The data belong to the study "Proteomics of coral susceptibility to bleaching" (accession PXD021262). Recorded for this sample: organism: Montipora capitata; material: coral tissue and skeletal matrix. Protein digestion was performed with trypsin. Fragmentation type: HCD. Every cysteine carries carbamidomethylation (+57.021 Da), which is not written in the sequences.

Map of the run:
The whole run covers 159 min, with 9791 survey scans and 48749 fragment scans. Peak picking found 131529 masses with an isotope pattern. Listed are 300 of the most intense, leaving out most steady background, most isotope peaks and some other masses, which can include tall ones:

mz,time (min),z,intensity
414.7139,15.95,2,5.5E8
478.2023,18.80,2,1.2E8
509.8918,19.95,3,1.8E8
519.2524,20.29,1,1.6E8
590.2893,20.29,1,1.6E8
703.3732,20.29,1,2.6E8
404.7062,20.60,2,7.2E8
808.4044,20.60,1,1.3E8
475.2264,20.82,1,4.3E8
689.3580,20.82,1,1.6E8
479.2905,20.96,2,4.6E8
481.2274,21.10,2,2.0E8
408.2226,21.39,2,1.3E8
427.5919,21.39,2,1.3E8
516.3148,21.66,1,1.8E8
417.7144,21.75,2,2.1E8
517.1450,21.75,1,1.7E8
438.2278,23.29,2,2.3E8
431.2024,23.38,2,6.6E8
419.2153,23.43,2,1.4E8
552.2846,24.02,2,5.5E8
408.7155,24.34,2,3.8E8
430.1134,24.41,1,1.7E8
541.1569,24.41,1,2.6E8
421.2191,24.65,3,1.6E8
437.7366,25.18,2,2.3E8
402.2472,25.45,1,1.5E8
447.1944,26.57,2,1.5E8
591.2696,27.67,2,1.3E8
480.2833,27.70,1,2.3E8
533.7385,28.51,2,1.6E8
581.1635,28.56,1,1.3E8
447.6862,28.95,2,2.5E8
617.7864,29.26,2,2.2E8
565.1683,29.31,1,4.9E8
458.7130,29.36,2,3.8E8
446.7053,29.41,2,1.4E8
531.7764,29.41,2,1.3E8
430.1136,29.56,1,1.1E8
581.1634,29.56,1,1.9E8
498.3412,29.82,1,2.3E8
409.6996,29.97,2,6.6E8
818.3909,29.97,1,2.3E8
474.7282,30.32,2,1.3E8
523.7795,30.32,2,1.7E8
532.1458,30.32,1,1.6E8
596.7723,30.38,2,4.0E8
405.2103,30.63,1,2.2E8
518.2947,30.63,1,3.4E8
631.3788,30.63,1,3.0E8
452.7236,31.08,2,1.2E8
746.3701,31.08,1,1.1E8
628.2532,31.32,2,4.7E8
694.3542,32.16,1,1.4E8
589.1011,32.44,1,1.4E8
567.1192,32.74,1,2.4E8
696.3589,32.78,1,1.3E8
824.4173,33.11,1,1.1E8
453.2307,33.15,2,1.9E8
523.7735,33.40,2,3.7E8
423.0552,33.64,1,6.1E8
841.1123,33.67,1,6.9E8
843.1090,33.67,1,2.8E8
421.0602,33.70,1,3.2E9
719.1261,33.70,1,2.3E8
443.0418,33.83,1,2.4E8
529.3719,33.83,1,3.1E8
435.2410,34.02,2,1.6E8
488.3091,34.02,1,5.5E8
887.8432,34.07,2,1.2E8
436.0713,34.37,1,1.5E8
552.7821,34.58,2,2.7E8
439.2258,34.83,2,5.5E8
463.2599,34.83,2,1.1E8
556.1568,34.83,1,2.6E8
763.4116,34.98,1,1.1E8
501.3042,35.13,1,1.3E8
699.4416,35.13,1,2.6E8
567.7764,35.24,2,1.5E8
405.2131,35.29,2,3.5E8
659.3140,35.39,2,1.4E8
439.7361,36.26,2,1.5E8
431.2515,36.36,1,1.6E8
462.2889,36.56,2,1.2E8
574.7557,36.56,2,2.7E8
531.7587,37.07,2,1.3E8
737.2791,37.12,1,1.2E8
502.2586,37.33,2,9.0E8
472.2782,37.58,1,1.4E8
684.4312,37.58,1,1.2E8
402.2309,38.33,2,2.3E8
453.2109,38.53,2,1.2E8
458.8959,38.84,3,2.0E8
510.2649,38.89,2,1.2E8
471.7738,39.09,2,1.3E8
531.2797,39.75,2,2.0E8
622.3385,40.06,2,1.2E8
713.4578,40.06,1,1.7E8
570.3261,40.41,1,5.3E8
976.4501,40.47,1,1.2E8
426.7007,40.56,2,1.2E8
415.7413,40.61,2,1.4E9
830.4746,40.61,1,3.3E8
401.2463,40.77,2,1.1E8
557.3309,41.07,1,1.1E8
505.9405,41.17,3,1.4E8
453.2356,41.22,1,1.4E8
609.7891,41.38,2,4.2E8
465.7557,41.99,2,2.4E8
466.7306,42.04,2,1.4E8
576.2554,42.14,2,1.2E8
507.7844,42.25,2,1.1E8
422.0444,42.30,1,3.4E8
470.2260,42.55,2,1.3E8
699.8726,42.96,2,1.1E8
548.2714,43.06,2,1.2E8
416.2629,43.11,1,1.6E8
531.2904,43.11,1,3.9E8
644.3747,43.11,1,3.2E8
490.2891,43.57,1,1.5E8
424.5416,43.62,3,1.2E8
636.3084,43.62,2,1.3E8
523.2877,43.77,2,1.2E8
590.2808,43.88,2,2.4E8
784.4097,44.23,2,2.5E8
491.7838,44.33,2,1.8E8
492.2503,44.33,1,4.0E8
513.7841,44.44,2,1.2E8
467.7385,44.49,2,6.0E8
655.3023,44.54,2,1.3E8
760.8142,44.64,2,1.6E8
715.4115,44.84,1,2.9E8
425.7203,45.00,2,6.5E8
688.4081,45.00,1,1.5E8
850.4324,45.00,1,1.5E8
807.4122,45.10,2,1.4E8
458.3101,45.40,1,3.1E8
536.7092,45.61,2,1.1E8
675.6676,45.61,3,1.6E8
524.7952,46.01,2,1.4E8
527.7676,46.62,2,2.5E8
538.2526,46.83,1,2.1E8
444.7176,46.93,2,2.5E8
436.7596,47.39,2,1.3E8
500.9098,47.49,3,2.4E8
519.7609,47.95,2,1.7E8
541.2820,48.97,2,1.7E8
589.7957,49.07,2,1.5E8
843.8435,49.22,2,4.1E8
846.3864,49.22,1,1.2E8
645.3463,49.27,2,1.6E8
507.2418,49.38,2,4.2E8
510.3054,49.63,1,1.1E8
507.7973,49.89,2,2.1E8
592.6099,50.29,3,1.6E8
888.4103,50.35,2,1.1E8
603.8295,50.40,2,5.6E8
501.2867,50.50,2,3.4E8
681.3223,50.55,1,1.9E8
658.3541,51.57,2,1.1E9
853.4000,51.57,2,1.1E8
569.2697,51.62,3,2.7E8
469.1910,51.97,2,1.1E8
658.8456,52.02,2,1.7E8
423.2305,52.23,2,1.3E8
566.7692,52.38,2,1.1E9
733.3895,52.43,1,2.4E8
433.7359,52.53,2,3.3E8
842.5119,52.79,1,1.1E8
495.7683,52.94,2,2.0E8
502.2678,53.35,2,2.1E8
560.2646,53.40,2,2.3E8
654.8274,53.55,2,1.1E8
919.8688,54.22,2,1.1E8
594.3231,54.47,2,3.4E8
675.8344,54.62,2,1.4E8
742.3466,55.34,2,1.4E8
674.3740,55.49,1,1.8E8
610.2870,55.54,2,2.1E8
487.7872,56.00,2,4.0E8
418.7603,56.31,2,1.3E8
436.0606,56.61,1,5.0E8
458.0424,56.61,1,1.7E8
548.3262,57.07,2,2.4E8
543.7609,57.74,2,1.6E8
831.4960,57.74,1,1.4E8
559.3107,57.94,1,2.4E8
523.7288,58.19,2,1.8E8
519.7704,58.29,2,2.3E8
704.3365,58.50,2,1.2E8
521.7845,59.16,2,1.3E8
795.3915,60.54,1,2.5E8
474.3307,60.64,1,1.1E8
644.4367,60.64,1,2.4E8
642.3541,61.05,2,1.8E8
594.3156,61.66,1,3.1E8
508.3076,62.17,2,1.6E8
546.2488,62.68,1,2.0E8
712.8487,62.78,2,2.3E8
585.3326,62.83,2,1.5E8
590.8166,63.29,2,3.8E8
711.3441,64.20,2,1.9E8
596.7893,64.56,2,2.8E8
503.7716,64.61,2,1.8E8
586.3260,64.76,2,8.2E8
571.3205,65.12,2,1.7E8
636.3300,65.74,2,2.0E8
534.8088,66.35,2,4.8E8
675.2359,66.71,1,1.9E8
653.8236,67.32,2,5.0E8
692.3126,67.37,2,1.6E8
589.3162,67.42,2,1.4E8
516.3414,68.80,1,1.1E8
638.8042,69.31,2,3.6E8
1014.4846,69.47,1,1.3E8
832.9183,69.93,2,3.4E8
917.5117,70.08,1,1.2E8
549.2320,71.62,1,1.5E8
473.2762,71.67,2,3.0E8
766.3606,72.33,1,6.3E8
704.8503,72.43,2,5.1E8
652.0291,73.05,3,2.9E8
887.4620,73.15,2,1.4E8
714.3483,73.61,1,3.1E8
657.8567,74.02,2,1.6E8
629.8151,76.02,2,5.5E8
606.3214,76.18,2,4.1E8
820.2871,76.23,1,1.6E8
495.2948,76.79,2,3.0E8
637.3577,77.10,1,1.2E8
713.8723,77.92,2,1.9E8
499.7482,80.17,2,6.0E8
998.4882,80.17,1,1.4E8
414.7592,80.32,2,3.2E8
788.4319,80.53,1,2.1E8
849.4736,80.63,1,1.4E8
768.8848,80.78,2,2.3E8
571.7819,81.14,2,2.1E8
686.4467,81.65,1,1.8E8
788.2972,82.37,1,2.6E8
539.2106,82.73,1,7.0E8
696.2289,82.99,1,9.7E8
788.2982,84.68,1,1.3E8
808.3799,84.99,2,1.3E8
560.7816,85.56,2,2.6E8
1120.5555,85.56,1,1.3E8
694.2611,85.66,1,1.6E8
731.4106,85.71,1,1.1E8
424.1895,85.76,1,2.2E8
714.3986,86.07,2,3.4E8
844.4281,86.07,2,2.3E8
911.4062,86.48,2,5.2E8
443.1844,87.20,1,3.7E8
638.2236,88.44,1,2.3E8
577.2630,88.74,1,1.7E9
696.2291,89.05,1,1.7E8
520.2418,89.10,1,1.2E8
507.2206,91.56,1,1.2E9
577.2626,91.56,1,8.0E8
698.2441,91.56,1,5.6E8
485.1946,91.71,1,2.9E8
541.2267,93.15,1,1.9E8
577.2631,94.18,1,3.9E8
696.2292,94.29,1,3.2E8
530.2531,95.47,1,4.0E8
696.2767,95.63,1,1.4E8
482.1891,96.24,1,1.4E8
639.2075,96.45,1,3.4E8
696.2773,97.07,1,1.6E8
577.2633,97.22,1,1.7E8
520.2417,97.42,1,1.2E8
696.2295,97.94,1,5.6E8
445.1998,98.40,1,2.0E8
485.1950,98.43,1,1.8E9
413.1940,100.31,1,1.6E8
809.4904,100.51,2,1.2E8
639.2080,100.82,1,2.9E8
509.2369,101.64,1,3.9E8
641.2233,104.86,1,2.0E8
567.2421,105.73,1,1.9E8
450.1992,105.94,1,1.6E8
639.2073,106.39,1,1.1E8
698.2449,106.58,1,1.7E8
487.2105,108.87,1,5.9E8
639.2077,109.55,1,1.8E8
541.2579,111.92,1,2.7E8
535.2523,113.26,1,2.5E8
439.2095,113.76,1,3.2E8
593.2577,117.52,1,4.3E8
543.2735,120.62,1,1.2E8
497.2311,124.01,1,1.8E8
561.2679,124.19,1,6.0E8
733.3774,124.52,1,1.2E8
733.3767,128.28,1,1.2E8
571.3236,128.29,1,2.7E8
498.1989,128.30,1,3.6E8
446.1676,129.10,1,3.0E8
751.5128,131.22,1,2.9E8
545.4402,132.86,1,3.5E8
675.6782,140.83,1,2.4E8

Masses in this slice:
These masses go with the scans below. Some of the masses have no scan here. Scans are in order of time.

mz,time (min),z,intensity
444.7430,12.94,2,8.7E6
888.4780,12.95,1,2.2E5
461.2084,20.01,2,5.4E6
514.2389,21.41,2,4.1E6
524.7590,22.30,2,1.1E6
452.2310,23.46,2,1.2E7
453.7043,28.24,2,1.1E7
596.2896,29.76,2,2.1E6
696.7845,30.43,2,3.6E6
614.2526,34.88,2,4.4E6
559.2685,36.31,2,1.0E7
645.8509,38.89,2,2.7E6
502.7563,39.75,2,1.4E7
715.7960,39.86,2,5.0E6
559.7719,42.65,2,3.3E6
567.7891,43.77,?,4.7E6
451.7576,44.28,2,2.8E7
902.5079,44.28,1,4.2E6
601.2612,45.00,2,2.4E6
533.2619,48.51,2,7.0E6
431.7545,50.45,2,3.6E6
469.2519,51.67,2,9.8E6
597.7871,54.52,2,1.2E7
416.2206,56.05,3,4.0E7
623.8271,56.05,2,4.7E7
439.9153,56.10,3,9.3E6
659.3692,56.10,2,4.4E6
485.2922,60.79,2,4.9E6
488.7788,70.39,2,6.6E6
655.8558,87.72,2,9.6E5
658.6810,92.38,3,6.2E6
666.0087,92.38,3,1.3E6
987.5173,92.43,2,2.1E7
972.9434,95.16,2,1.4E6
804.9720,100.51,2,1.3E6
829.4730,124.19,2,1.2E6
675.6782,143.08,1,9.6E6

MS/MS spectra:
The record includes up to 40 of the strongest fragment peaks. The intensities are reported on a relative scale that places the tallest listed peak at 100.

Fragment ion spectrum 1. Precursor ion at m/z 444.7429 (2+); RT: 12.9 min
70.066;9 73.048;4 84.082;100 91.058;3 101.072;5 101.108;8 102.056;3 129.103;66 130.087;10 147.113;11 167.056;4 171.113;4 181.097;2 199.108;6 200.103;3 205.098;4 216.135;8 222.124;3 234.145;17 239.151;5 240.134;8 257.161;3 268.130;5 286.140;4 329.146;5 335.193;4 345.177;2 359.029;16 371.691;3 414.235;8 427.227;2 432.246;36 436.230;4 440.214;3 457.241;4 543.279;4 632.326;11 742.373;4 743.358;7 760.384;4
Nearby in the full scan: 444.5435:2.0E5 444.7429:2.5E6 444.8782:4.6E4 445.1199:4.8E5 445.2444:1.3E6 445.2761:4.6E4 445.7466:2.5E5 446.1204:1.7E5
First choice: KQAEPTSK (prob. 99%)
Fragment ions:
84.082 imm. K-NH3
129.103 y_1-H2O
432.246 y_4
234.145 y_2
147.113 y_1
632.326 y_6
130.087 y_1-NH3
70.066 imm. P
216.135 y_2-H2O
414.235 y_4-H2O
240.134 b_2-NH3
101.108 a_1
743.358 y_7-NH3
199.108 internal PT
239.151 b_2-H2O
101.072 imm. Q
329.146 internal QAE
268.130 internal PTS-H2O
171.113 internal PT-CO
436.230 parent-NH3++
760.384 y_7
742.373 b_7
335.193 y_3
543.279 y_5-H2O
286.140 internal PTS
457.241 b_4
440.214 b_4-NH3
200.103 internal QA
371.691 b_7++
257.161 b_2
102.056 imm. E
181.097 internal PT-H2O

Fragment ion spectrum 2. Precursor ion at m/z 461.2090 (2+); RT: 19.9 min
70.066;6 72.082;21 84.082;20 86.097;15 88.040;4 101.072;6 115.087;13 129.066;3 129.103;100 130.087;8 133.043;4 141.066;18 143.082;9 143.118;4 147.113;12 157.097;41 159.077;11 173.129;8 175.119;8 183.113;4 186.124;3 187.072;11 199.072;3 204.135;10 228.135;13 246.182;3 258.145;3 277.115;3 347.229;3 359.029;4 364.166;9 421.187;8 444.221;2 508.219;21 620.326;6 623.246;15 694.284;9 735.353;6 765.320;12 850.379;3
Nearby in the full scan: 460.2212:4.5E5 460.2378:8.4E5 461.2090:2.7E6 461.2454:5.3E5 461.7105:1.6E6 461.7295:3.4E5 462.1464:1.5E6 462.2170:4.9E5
First choice: GVAADSGCGK (prob. 99%)
Fragment ions:
129.103 a_2
157.097 b_2
72.082 imm. V
508.219 y_5
84.082 imm. K-NH3
623.246 y_6
228.135 b_3
115.087 internal AA-CO
147.113 y_1
765.320 y_8
187.072 internal AD
159.077 internal AD-CO
204.135 y_2
143.082 internal AA
364.166 y_3
694.284 y_7
130.087 y_1-NH3
421.187 y_4
133.043 imm. C(cam)
88.040 imm. D
186.124 y_2-H2O

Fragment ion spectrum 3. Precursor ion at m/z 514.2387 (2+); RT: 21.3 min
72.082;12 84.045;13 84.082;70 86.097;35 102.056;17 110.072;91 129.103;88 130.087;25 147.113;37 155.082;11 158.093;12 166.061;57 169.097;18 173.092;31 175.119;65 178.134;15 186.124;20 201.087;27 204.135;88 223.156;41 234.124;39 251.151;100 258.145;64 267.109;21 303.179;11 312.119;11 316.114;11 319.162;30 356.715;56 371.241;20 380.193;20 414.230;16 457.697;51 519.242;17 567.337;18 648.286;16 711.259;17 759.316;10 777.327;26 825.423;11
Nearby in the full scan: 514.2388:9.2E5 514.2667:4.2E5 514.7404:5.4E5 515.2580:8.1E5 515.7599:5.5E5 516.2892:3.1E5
First choice: LHEEAEDGK (prob. 99%)
Fragment ions:
251.151 b_2
110.072 imm. H
129.103 y_1-H2O
204.135 y_2
84.082 imm. K-NH3
457.697 y_8++
223.156 a_2
147.113 y_1
86.097 imm. L/I
173.092 internal EA-CO
319.162 y_3
201.087 internal EA
777.327 y_7
130.087 y_1-NH3
267.109 internal HE
380.193 b_3
186.124 y_2-H2O
102.056 imm. E
519.242 y_5
648.286 y_6
84.045 imm. E-H2O
316.114 internal AED
759.316 y_7-H2O

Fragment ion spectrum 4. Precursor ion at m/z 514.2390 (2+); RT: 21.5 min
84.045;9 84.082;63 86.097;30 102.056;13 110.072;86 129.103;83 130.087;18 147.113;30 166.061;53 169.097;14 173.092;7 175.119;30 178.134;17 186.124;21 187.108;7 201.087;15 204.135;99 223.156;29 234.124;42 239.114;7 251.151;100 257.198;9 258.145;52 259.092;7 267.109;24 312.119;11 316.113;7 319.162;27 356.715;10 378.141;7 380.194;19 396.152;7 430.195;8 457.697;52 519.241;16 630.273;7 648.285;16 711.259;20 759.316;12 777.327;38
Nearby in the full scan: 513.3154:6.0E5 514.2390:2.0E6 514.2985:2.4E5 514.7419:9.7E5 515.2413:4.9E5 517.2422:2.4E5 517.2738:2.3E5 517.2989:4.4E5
Same precursor as scan 3 and at about the same time. Recurring here: scan 3's b_3, y_1, y_2, y_3, y_5, y_6, y_7 and y_8++.
First choice: LHEEAEDGK (prob. 99%)
Fragment ions:
251.151 b_2
204.135 y_2
110.072 imm. H
129.103 y_1-H2O
84.082 imm. K-NH3
457.697 y_8++
777.327 y_7
147.113 y_1
86.097 imm. L/I
223.156 a_2
319.162 y_3
267.109 internal HE
186.124 y_2-H2O
380.194 b_3
130.087 y_1-NH3
519.241 y_5
648.285 y_6
201.087 internal EA
102.056 imm. E
759.316 y_7-H2O
84.045 imm. E-H2O
430.195 y_4-H2O
259.092 internal EE
316.113 internal AED
173.092 internal EA-CO
378.141 internal HEE-H2O
239.114 internal HE-CO
396.152 internal HEE
630.273 y_6-H2O
187.108 y_2-NH3

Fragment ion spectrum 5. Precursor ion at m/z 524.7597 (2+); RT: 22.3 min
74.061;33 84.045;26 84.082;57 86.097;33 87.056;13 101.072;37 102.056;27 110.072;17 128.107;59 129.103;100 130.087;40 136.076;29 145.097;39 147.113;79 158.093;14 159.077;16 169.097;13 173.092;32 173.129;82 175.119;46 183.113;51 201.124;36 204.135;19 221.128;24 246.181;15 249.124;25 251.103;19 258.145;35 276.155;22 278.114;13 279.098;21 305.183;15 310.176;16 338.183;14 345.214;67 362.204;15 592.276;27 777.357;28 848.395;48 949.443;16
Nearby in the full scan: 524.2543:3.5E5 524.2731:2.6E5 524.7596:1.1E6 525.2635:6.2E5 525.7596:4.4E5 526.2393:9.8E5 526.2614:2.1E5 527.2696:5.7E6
First choice: VTAGQSCPTK (prob. 99%)
Fragment ions:
129.103 y_1-H2O
173.129 a_2
147.113 y_1
345.214 y_3
84.082 imm. K-NH3
183.113 b_2-H2O
848.395 y_8
130.087 y_1-NH3
101.072 imm. Q
201.124 b_2
74.061 imm. T
777.357 y_7
592.276 y_5
84.045 imm. Q-NH3
949.443 y_9

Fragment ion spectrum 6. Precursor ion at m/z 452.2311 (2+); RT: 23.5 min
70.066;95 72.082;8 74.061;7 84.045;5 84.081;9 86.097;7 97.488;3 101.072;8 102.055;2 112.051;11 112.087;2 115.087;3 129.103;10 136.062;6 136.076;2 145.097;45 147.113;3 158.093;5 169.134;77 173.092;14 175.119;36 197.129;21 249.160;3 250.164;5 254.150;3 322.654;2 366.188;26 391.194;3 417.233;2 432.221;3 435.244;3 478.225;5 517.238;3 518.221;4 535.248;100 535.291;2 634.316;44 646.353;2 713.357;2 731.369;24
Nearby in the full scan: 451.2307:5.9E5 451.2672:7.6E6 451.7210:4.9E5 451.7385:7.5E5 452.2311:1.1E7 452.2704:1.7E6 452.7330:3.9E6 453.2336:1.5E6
First choice: TAPVGSSER (prob. 99%)
Fragment ions:
535.248 y_5
70.066 imm. P
169.134 internal PV-CO
145.097 a_2
634.316 y_6
175.119 y_1
366.188 y_7++
731.369 y_7
197.129 internal PV
173.092 b_2
72.082 imm. V
74.061 a_1
478.225 y_4
158.093 y_1-NH3
84.045 imm. E-H2O
518.221 y_5-NH3
254.150 internal PVG
391.194 y_3
517.238 y_5-H2O
112.087 imm. R-NH3
102.055 imm. E
713.357 y_7-H2O

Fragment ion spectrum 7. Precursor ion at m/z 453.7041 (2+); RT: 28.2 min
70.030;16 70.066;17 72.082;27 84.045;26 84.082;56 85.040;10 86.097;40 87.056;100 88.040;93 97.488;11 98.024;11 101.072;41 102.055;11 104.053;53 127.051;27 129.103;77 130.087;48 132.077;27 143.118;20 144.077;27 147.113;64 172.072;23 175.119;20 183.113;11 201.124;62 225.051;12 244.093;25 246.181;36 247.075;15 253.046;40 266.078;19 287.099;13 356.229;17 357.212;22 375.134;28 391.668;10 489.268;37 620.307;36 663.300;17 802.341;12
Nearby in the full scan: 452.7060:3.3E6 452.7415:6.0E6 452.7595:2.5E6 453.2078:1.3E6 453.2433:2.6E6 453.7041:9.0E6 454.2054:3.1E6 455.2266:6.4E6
First choice: NGDMDQVK (prob. 99%)
Fragment ions:
87.056 a_1
88.040 imm. D
129.103 y_1-H2O
147.113 y_1
84.082 imm. K-NH3
104.053 imm. M
130.087 y_1-NH3
101.072 imm. Q
489.268 y_4
620.307 y_5
246.181 y_2
375.134 internal MDQ
72.082 imm. V
144.077 a_2
84.045 imm. Q-NH3
172.072 b_2
357.212 y_3-NH3
356.229 y_3-H2O
287.099 b_3

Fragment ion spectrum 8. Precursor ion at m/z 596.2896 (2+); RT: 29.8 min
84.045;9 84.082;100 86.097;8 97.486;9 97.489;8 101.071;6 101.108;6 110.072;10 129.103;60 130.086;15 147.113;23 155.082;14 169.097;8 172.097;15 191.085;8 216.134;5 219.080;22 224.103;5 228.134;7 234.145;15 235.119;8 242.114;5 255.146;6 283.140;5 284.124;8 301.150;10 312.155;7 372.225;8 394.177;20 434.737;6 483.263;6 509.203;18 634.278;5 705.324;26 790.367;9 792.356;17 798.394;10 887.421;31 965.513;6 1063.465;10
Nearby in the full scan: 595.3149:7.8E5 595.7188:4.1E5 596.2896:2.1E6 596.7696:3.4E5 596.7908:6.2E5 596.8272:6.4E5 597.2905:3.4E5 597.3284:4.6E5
First choice: KGDVSPVDCSK (prob. 99%)
Fragment ions:
84.082 imm. K-NH3
129.103 y_1-H2O
705.324 y_6
147.113 y_1
394.177 y_3
509.203 y_4
792.356 y_7
130.086 y_1-NH3
234.145 y_2
798.394 b_8
301.150 b_3
1063.465 y_10
169.097 b_2-NH3
284.124 b_3-NH3
312.155 internal PVD
101.108 a_1
283.140 b_3-H2O
216.134 y_2-H2O

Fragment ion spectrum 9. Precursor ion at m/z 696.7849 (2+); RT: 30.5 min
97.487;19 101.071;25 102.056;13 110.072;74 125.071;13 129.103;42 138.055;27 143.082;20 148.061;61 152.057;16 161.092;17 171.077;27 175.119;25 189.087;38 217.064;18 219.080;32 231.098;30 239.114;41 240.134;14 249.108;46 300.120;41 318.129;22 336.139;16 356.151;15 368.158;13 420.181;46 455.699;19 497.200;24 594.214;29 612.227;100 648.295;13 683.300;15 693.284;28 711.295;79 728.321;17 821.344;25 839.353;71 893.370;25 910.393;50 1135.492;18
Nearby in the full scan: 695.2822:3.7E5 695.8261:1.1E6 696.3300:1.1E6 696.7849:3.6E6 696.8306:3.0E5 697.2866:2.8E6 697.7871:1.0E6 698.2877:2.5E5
First choice: HTDEEVQAM[+15.9949]STE (prob. 99%)
Fragment ions:
612.227 b_5
711.295 b_6
110.072 imm. H
839.353 b_7
148.061 y_1
910.393 b_8
249.108 y_2
420.181 b_7++
239.114 b_2
189.087 internal ST
219.080 internal AM[+15.9949]
231.098 y_2-H2O
594.214 b_5-H2O
693.284 b_6-H2O
171.077 internal ST-H2O
101.071 imm. Q
821.344 b_7-H2O
893.370 b_8-NH3
318.129 y_3-H2O
455.699 b_8++
161.092 internal ST-CO
336.139 y_3
356.151 b_6++
683.300 a_6
102.056 imm. E

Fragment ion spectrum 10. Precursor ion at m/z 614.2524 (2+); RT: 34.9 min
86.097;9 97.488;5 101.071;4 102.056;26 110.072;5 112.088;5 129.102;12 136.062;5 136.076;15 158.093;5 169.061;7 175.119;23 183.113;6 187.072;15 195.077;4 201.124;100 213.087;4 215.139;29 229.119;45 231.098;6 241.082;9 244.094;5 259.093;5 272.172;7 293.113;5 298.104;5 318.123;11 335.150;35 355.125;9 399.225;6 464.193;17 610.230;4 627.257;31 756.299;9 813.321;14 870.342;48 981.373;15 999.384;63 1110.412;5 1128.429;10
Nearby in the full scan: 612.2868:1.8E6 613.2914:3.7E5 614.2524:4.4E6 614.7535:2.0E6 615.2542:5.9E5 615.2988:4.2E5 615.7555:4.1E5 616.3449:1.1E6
First choice: VEEGGEYECR (prob. 99%)
Fragment ions:
201.124 a_2
999.384 y_8
870.342 y_7
229.119 b_2
335.150 y_2
627.257 y_4
102.056 imm. E
175.119 y_1
464.193 y_3
981.373 y_8-H2O
136.076 imm. Y
187.072 internal EG
813.321 y_6
318.123 y_2-NH3
1128.429 y_9
756.299 y_5
241.082 internal EE-H2O
169.061 internal EG-H2O
231.098 internal EE-CO
1110.412 y_9-H2O
158.093 y_1-NH3
293.113 internal EY
259.093 internal EE
244.094 internal EGG
112.088 imm. R-NH3
610.230 y_4-NH3

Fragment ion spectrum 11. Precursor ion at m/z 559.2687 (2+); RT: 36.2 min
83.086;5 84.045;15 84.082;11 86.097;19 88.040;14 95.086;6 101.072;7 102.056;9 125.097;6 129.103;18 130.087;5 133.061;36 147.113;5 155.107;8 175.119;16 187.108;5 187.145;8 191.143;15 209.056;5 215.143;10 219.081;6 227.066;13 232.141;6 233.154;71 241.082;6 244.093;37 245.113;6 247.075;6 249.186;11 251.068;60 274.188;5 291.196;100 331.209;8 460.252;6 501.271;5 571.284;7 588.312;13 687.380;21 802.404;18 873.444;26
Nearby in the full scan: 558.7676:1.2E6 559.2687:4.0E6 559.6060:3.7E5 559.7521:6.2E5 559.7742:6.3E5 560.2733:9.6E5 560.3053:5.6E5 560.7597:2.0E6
First choice: DQADVQEVGR at M+1 (prob. 99%)
Fragment ions:
244.093 b_2
873.444 y_8
687.380 y_6
802.404 y_7
175.119 y_1
84.045 imm. E-H2O
88.040 a_1
227.066 b_2-NH3
588.312 y_5
102.056 imm. E
331.209 y_3
571.284 y_5-NH3
101.072 imm. Q
460.252 y_4
232.141 y_2

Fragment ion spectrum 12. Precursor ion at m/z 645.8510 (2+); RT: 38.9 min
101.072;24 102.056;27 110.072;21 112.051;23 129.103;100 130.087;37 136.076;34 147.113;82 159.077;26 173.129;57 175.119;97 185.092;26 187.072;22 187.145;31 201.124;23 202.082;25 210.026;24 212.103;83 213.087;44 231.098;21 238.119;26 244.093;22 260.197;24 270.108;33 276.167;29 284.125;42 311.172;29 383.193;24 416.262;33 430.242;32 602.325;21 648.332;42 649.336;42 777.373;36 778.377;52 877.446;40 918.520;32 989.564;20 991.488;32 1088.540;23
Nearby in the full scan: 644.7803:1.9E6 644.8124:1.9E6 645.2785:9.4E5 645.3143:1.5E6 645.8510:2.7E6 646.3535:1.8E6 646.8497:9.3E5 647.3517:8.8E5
First choice: ETAASSKDQILK (prob. 90%)
Fragment ions:
129.103 y_1-H2O
147.113 y_1
213.087 b_2-H2O
284.125 b_3-H2O
130.087 y_1-NH3
918.520 y_8
102.056 a_1
101.072 imm. Q
260.197 y_2
231.098 b_2
989.564 y_9

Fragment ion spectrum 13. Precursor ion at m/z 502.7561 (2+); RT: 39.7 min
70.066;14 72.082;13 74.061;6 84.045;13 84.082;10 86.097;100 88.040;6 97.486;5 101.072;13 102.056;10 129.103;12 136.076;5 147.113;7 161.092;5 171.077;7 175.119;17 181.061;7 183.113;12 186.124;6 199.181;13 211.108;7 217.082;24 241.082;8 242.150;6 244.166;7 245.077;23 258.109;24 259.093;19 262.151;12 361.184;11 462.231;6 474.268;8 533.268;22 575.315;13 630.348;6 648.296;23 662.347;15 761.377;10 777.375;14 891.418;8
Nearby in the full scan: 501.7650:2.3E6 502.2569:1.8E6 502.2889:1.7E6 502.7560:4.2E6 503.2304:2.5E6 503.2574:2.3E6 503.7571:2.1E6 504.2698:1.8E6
First choice: not identified

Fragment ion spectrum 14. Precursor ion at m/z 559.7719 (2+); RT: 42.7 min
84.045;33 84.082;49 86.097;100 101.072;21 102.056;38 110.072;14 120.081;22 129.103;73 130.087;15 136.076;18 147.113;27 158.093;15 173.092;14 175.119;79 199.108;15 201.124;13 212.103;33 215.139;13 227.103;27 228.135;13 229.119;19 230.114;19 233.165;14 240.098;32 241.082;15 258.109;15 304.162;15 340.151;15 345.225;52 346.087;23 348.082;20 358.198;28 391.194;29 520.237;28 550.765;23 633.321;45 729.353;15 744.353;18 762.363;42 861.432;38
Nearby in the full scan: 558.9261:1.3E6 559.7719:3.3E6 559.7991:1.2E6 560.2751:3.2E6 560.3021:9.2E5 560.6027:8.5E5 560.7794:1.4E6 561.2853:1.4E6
First choice: QEVELESER (prob. 99%)
Fragment ions:
86.097 imm. L/I
175.119 y_1
633.321 y_5
762.363 y_6
102.056 imm. E
861.432 y_7
84.045 imm. E-H2O
240.098 b_2-H2O
391.194 y_3
520.237 y_4
550.765 parent-H2O++
101.072 a_1
230.114 a_2
229.119 internal EV
744.353 y_6-H2O
304.162 y_2
241.082 b_2-NH3
258.109 b_2
158.093 y_1-NH3
340.151 b_3-NH3
201.124 internal EV-CO

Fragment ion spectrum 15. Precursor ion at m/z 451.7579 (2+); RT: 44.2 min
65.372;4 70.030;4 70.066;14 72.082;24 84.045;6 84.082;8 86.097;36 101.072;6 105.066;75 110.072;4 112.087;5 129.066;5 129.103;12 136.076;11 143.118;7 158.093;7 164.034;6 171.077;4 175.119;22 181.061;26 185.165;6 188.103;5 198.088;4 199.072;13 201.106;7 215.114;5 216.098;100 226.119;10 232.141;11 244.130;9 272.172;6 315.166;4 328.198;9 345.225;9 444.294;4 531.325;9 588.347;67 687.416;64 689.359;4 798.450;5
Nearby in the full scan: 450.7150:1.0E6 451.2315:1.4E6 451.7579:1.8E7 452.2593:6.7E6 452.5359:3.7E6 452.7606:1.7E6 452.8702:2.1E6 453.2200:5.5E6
First choice: SQVGSVIGR (prob. 99%)
Fragment ions:
216.098 b_2
588.347 y_6
687.416 y_7
86.097 imm. L/I
72.082 imm. V
175.119 y_1
199.072 b_2-NH3
232.141 y_2
226.119 internal VGS-H2O
531.325 y_5
328.198 y_3-NH3
345.225 y_3
244.130 internal VGS
158.093 y_1-NH3
101.072 imm. Q
84.045 imm. Q-NH3
215.114 y_2-NH3
798.450 y_8-NH3
188.103 a_2
112.087 imm. R-NH3
444.294 y_4
198.088 b_2-H2O
315.166 b_3

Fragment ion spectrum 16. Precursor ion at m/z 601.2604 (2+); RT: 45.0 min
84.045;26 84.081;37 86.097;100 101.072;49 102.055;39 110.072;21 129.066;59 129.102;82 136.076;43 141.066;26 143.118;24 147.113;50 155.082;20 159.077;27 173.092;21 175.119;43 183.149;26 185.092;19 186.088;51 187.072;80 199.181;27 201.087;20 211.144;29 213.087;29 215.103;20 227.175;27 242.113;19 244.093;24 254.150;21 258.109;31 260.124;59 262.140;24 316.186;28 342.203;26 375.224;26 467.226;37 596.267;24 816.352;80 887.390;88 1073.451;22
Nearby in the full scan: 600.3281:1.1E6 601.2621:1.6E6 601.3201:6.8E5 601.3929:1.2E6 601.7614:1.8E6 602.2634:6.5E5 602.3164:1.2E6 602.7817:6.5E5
First choice: GAGEAGYEERY (prob. 99%)
Fragment ions:
887.390 y_7
816.352 y_6
129.066 b_2
186.088 b_3
101.072 a_2
136.076 imm. Y
102.055 imm. E
467.226 y_3
258.109 internal AGE
84.045 imm. E-H2O
596.267 y_4
1073.451 y_9

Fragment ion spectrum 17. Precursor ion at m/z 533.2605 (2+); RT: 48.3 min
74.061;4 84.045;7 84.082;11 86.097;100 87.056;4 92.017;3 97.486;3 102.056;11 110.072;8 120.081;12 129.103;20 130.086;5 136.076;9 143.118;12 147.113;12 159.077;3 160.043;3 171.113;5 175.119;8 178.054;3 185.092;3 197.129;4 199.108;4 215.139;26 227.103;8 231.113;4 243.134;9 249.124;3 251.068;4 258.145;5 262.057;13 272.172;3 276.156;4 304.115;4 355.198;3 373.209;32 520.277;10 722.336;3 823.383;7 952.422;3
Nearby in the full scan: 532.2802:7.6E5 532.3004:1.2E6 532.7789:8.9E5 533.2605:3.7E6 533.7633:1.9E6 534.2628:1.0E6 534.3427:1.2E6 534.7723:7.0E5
First choice: IETSDFPEK (prob. 99%)
Fragment ions:
86.097 imm. L/I
373.209 y_3
215.139 a_2
129.103 y_1-H2O
147.113 y_1
120.081 imm. F
84.082 imm. K-NH3
102.056 imm. E
520.277 y_4
243.134 b_2
227.103 internal PE
823.383 y_7
84.045 imm. E-H2O
258.145 y_2-H2O
130.086 y_1-NH3
199.108 internal PE-CO
74.061 imm. T
276.156 y_2
304.115 internal TSD
355.198 y_3-H2O
722.336 y_6
952.422 y_8

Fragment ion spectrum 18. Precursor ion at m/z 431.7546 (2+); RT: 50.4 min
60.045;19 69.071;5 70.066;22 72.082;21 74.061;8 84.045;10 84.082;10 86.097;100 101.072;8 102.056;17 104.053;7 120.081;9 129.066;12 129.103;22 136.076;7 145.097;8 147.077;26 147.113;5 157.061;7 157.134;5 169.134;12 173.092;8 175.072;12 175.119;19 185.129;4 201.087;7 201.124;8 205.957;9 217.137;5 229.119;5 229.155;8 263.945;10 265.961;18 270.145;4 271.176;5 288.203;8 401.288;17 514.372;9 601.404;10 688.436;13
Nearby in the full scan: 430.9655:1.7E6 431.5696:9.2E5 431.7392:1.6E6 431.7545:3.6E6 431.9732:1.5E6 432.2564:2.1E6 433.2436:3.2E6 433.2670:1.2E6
First choice: SSSSIILR (prob. 99%)
Fragment ions:
86.097 imm. L/I
147.077 a_2
175.119 y_1
60.045 a_1
401.288 y_3
688.436 y_6
175.072 b_2
601.404 y_5
514.372 y_4
288.203 y_2
201.124 internal SI
157.061 b_2-H2O
271.176 y_2-NH3

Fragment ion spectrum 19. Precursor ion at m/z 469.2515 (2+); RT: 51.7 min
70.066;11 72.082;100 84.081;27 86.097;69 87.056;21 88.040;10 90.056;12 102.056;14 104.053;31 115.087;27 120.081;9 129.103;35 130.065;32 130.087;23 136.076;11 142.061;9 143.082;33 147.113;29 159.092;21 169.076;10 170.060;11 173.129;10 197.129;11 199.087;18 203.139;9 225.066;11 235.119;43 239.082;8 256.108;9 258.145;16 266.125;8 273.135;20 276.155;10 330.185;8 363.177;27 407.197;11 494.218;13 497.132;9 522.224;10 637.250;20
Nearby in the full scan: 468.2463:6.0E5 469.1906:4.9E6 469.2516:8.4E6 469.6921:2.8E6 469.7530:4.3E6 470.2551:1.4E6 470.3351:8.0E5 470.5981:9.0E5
First choice: no peptide assigned

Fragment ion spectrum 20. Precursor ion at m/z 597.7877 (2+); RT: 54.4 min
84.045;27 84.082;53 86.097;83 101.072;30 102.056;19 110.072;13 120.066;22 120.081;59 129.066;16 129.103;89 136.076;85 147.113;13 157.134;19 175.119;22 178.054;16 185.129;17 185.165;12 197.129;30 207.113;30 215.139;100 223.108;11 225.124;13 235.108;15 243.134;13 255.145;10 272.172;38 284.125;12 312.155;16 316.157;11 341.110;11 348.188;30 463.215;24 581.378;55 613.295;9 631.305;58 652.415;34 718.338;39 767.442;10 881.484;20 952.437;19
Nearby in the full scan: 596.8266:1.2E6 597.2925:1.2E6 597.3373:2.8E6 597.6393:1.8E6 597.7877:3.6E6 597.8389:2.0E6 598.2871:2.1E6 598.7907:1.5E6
First choice: EISFSPADGSGK (prob. 99%)
Fragment ions:
215.139 a_2
129.103 y_1-H2O
86.097 imm. L/I
120.081 imm. F
631.305 y_7
84.082 imm. K-NH3
718.338 y_8
348.188 y_4
207.113 internal SF-CO
84.045 imm. E-H2O
463.215 y_5
102.056 a_1
952.437 y_10
312.155 b_3-H2O
235.108 internal SF
243.134 b_2
147.113 y_1
225.124 b_2-H2O
284.125 internal PAD
316.157 y_7++
613.295 y_7-H2O

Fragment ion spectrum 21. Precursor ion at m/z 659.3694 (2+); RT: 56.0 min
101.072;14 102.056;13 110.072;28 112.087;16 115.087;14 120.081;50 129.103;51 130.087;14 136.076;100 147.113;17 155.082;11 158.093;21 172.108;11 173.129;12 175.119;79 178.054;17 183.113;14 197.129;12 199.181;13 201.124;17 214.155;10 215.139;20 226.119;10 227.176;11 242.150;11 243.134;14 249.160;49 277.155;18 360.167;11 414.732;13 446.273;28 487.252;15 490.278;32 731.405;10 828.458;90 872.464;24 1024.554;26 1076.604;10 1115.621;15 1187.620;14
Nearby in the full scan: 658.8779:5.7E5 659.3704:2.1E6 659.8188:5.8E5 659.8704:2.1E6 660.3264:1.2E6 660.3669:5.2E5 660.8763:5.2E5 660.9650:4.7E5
First choice: IYGRPGVELSAR (prob. 90%)
Fragment ions:
136.076 imm. Y
828.458 y_8
175.119 y_1
249.160 a_2
490.278 b_4
446.273 y_4
1024.554 y_10-NH3
872.464 b_8
158.093 y_1-NH3
215.139 internal EL-CO
277.155 b_2
201.124 internal LS
112.087 imm. R-NH3
1187.620 y_11-NH3
243.134 internal EL
183.113 internal LS-H2O
102.056 imm. E
414.732 y_8++
173.129 internal LS-CO
155.082 internal PG
731.405 y_7

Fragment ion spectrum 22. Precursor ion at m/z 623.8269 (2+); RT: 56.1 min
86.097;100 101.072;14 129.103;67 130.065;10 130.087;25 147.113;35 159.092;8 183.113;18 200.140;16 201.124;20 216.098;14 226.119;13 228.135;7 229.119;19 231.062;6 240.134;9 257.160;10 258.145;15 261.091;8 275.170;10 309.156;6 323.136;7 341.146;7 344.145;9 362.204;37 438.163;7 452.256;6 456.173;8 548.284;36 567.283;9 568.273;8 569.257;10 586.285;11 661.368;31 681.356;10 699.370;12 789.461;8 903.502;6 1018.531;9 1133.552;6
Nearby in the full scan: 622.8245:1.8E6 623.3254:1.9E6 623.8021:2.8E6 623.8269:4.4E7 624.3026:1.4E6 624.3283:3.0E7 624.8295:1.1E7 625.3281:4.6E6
First choice: LDDNKLWSQK (prob. 99%)
Fragment ions:
86.097 imm. L/I
129.103 y_1-H2O
362.204 y_3
548.284 y_4
147.113 y_1
661.368 y_5
130.087 y_1-NH3
201.124 a_2
229.119 b_2
258.145 y_2-NH3
216.098 internal SQ
101.072 imm. Q
699.370 b_6
586.285 b_5
275.170 y_2
681.356 b_6-H2O
569.257 b_5-NH3
257.160 y_2-H2O
344.145 b_3
567.283 y_9++
1018.531 y_8
568.273 b_5-H2O
159.092 imm. W
789.461 y_6
1133.552 y_9
452.256 y_7++
231.062 internal DD
903.502 y_7

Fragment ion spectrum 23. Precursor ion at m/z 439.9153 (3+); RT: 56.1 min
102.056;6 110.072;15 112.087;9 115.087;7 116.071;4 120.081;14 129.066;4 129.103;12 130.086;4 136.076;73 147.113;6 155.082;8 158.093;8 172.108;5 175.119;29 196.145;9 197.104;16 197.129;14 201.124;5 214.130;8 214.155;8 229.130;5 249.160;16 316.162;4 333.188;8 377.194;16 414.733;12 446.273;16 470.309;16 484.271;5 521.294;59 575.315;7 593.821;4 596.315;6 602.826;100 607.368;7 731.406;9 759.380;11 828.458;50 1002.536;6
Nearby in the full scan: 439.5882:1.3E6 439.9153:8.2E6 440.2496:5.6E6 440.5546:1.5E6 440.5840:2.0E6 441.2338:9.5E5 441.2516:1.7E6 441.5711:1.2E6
Same neutral mass as scan 21, in a different charge state and at about the same time. Recurring here: that scan's y_1, y_4, y_7, y_8 and y_8++.
First choice: IYGRPGVELSAR (prob. 99%)
Fragment ions:
602.826 y_11++
136.076 imm. Y
521.294 y_10++
828.458 y_8
175.119 y_1
249.160 a_2
446.273 y_4
377.194 internal YGR
414.733 y_8++
731.406 y_7
112.087 imm. R-NH3
158.093 y_1-NH3
214.130 internal GR
333.188 y_3
155.082 internal PG
575.315 y_5
102.056 imm. E
484.271 b_9-H2O++
201.124 internal LS
229.130 y_2-NH3
593.821 y_11-H2O++

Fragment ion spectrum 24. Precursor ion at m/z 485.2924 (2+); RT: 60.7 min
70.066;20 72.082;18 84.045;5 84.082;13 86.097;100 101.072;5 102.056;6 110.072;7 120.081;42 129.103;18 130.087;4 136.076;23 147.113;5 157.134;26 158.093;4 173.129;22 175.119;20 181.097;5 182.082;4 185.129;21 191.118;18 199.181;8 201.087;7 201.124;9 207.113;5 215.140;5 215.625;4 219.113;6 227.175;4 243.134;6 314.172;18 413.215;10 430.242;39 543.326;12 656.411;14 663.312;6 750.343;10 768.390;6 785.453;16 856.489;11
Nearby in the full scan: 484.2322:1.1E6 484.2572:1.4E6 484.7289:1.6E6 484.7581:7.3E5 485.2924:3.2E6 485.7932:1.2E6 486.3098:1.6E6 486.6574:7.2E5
First choice: LAELLPWK (prob. 99%)
Fragment ions:
86.097 imm. L/I
430.242 y_3
157.134 a_2
185.129 b_2
70.066 imm. P
314.172 b_3
129.103 y_1-H2O
785.453 y_6
656.411 y_5
84.082 imm. K-NH3
543.326 y_4
856.489 y_7
413.215 y_3-NH3
199.181 internal LL-CO
201.087 internal AE
243.134 internal EL
102.056 imm. E
147.113 y_1
84.045 imm. E-H2O
215.140 internal EL-CO
227.175 internal LL
130.087 y_1-NH3

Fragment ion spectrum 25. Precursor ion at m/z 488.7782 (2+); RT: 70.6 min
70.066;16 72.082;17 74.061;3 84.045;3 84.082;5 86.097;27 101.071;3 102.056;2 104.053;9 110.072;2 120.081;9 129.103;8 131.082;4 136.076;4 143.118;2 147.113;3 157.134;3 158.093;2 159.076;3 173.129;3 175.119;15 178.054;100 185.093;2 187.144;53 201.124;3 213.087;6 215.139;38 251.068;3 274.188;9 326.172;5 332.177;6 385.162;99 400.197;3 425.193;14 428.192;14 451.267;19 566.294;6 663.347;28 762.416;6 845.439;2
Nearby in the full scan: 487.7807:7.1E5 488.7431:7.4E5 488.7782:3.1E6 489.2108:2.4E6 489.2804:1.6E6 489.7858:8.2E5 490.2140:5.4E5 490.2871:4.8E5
First choice: TLVPDLYR (prob. 99%)
Fragment ions:
187.144 a_2
215.139 b_2
663.347 y_5
86.097 imm. L/I
451.267 y_3
72.082 imm. V
70.066 imm. P
175.119 y_1
332.177 y_5++
762.416 y_6
566.294 y_4
213.087 internal PD
326.172 internal PDL
136.076 imm. Y
74.061 a_1
158.093 y_1-NH3
185.093 internal PD-CO

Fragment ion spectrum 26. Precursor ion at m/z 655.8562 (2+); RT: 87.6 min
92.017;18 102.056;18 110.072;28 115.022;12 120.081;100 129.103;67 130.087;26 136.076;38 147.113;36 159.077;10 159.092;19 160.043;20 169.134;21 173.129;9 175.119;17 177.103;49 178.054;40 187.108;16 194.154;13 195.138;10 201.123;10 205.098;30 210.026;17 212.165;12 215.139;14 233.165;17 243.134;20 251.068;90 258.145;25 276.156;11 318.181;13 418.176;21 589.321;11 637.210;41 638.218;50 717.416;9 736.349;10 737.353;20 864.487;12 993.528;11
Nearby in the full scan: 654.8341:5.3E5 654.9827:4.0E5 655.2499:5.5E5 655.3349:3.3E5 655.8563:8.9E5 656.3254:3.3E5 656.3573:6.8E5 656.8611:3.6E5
First choice: GFLEFKDVVEK (prob. 99%)
Fragment ions:
120.081 imm. F
129.103 y_1-H2O
177.103 a_2
147.113 y_1
205.098 b_2
130.087 y_1-NH3
258.145 y_2-H2O
102.056 imm. E
318.181 b_3
864.487 y_7
276.156 y_2
993.528 y_8
589.321 y_5
717.416 y_6

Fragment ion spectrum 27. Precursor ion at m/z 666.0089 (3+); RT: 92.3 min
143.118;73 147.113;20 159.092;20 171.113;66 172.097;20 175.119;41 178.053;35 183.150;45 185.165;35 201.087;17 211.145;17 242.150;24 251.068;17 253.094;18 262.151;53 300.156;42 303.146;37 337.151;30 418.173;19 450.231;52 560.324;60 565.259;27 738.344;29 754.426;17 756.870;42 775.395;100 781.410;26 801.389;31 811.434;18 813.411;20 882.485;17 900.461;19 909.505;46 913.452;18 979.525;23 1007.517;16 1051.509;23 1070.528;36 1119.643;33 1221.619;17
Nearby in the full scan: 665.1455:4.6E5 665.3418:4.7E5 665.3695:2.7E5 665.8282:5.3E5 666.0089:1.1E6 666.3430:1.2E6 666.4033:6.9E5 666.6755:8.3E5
First choice: GIAELGIYPAVDPLDSTSR with a sodium ion in place of a proton (+21.982 Da) (unlocalised) (prob. 90%)
Fragment ions:
775.395 y_7
143.118 a_2
171.113 b_2
262.151 y_2
450.231 y_4
183.150 internal PL-CO
300.156 internal ELG
756.870 y_14++
175.119 y_1
565.259 y_5
242.150 b_3
813.411 y_15++
913.452 y_17++
1221.619 b_12
201.087 internal AE
211.145 internal PL

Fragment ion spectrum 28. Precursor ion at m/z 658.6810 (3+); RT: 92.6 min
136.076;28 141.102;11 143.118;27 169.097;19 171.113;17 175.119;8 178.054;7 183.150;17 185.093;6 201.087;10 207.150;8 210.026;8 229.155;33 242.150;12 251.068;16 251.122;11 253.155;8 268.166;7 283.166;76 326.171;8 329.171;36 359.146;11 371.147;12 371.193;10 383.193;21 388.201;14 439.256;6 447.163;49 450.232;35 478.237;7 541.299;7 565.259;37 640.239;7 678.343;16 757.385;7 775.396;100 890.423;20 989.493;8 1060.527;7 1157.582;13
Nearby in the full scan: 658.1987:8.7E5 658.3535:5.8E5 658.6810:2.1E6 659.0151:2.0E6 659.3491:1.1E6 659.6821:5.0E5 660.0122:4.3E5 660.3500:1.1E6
Relative to scan 27, the neutral mass is about 21.98 Da lighter. Shared peaks include scan 27's b_2, b_3, y_1, y_4, y_5 and y_7.
First choice: GIAELGIYPAVDPLDSTSR (prob. 99%)
Fragment ions:
775.396 y_7
565.259 y_5
450.232 y_4
136.076 imm. Y
143.118 a_2
383.193 internal PAVD
890.423 y_8
169.097 internal PA
171.113 b_2
678.343 y_6
388.201 y_7++
1157.582 y_11
242.150 b_3
141.102 internal PA-CO
371.193 b_4
201.087 internal AE
326.171 internal DPL
989.493 y_9
175.119 y_1
268.166 internal PAV
1060.527 y_10
541.299 b_6
757.385 y_7-H2O

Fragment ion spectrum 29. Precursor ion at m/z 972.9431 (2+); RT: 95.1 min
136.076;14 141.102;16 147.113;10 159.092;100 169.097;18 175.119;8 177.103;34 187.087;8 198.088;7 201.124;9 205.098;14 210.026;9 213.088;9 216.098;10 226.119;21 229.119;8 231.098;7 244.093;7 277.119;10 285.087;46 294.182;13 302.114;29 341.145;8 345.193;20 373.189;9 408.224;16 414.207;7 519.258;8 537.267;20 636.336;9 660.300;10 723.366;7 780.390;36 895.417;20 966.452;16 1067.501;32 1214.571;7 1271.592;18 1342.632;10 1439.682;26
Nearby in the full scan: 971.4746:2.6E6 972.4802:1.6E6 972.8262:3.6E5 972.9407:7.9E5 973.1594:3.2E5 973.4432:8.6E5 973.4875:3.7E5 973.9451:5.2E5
First choice: GFWDPAGFTADGSVENFK (prob. 99%)
Fragment ions:
159.092 imm. W
780.390 y_7
177.103 a_2
1067.501 y_10
302.114 internal WD
1439.682 y_14
226.119 internal PAG
895.417 y_8
537.267 y_4
1271.592 y_12
169.097 internal PA
141.102 internal PA-CO
408.224 y_3
966.452 y_9
205.098 b_2
294.182 y_2
1342.632 y_13
147.113 y_1
216.098 internal EN-CO
373.189 internal PAGF
636.336 y_5
213.088 internal DP
201.124 internal VE-CO
187.087 b_2-H2O
341.145 internal DPAG
229.119 internal VE
519.258 y_4-H2O
723.366 y_6
244.093 internal EN
1214.571 y_11

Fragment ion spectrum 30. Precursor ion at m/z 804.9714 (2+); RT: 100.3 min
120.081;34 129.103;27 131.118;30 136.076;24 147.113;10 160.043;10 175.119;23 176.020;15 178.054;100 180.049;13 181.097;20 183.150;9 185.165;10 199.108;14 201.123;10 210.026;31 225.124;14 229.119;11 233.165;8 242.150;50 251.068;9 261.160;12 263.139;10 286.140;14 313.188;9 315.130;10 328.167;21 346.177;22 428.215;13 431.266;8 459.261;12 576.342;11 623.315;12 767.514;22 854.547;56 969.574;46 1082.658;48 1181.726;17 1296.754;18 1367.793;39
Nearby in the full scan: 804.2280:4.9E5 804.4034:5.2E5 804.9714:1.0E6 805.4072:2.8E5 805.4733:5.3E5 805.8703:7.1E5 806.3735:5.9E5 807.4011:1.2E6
First choice: LQADVLN[+0.9840]SPLVIVAR (prob. 99%)
Fragment ions:
854.547 y_8
242.150 b_2
1082.658 y_10
969.574 y_9
1367.793 y_13
175.119 y_1
767.514 y_7
1296.754 y_12
1181.726 y_11
286.140 internal ADV
225.124 b_2-NH3
428.215 b_4
229.119 internal LN[+0.9840]
201.123 internal LN[+0.9840]-CO
315.130 internal QAD
313.188 b_3

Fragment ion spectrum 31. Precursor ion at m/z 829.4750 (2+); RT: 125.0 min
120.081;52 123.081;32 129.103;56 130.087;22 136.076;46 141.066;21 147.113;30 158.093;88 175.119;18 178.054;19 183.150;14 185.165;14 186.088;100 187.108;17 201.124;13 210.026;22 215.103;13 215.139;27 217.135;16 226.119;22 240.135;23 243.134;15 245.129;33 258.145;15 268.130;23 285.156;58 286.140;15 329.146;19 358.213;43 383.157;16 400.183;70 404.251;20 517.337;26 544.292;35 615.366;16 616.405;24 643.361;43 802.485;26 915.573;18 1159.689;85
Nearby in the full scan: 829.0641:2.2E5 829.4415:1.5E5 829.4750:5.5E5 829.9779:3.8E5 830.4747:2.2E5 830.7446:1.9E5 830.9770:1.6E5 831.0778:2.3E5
First choice: NAVDVPFLWVISGLK (prob. 99%)
Fragment ions:
186.088 b_2
158.093 a_2
1159.689 y_10
400.183 b_4
285.156 b_3
129.103 y_1-H2O
120.081 imm. F
643.361 internal PFLWV
358.213 internal PFL
544.292 internal PFLW
245.129 internal PF
147.113 y_1
802.485 y_7
517.337 y_5
616.405 y_6
240.135 internal ISG-H2O
268.130 b_3-NH3
130.087 y_1-NH3
404.251 y_4
915.573 y_8
187.108 internal VD-CO
217.135 internal PF-CO
383.157 b_4-NH3
258.145 internal ISG
286.140 internal AVD
201.124 internal IS
215.103 internal VD

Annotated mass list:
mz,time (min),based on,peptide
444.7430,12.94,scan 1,KQAEPTSK
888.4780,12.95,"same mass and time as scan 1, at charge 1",KQAEPTSK
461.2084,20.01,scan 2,GVAADSGCGK
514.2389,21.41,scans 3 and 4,LHEEAEDGK
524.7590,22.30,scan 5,VTAGQSCPTK
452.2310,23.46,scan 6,TAPVGSSER
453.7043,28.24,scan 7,NGDMDQVK
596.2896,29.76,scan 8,KGDVSPVDCSK
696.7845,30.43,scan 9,HTDEEVQAM[+15.9949]STE
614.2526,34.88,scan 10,VEEGGEYECR
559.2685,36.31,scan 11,DQADVQEVGR at M+1
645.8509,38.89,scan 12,ETAASSKDQILK
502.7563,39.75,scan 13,unknown
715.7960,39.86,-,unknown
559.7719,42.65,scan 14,QEVELESER
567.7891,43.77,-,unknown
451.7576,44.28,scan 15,SQVGSVIGR
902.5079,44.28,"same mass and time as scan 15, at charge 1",SQVGSVIGR
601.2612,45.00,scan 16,GAGEAGYEERY
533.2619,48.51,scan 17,IETSDFPEK
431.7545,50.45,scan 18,SSSSIILR
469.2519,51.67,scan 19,unknown
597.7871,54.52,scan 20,EISFSPADGSGK
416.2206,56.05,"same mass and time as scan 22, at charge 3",LDDNKLWSQK
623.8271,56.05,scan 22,LDDNKLWSQK
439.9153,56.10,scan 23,IYGRPGVELSAR
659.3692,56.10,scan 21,IYGRPGVELSAR
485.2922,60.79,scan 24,LAELLPWK
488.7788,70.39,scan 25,TLVPDLYR
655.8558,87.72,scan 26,GFLEFKDVVEK
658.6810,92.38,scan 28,GIAELGIYPAVDPLDSTSR
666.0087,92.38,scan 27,GIAELGIYPAVDPLDSTSR + a sodium ion in place of a proton (+21.982 Da) (site open)
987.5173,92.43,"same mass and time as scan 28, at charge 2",GIAELGIYPAVDPLDSTSR
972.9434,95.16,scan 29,GFWDPAGFTADGSVENFK
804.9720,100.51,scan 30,LQADVLN[+0.9840]SPLVIVAR
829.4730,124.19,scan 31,NAVDVPFLWVISGLK
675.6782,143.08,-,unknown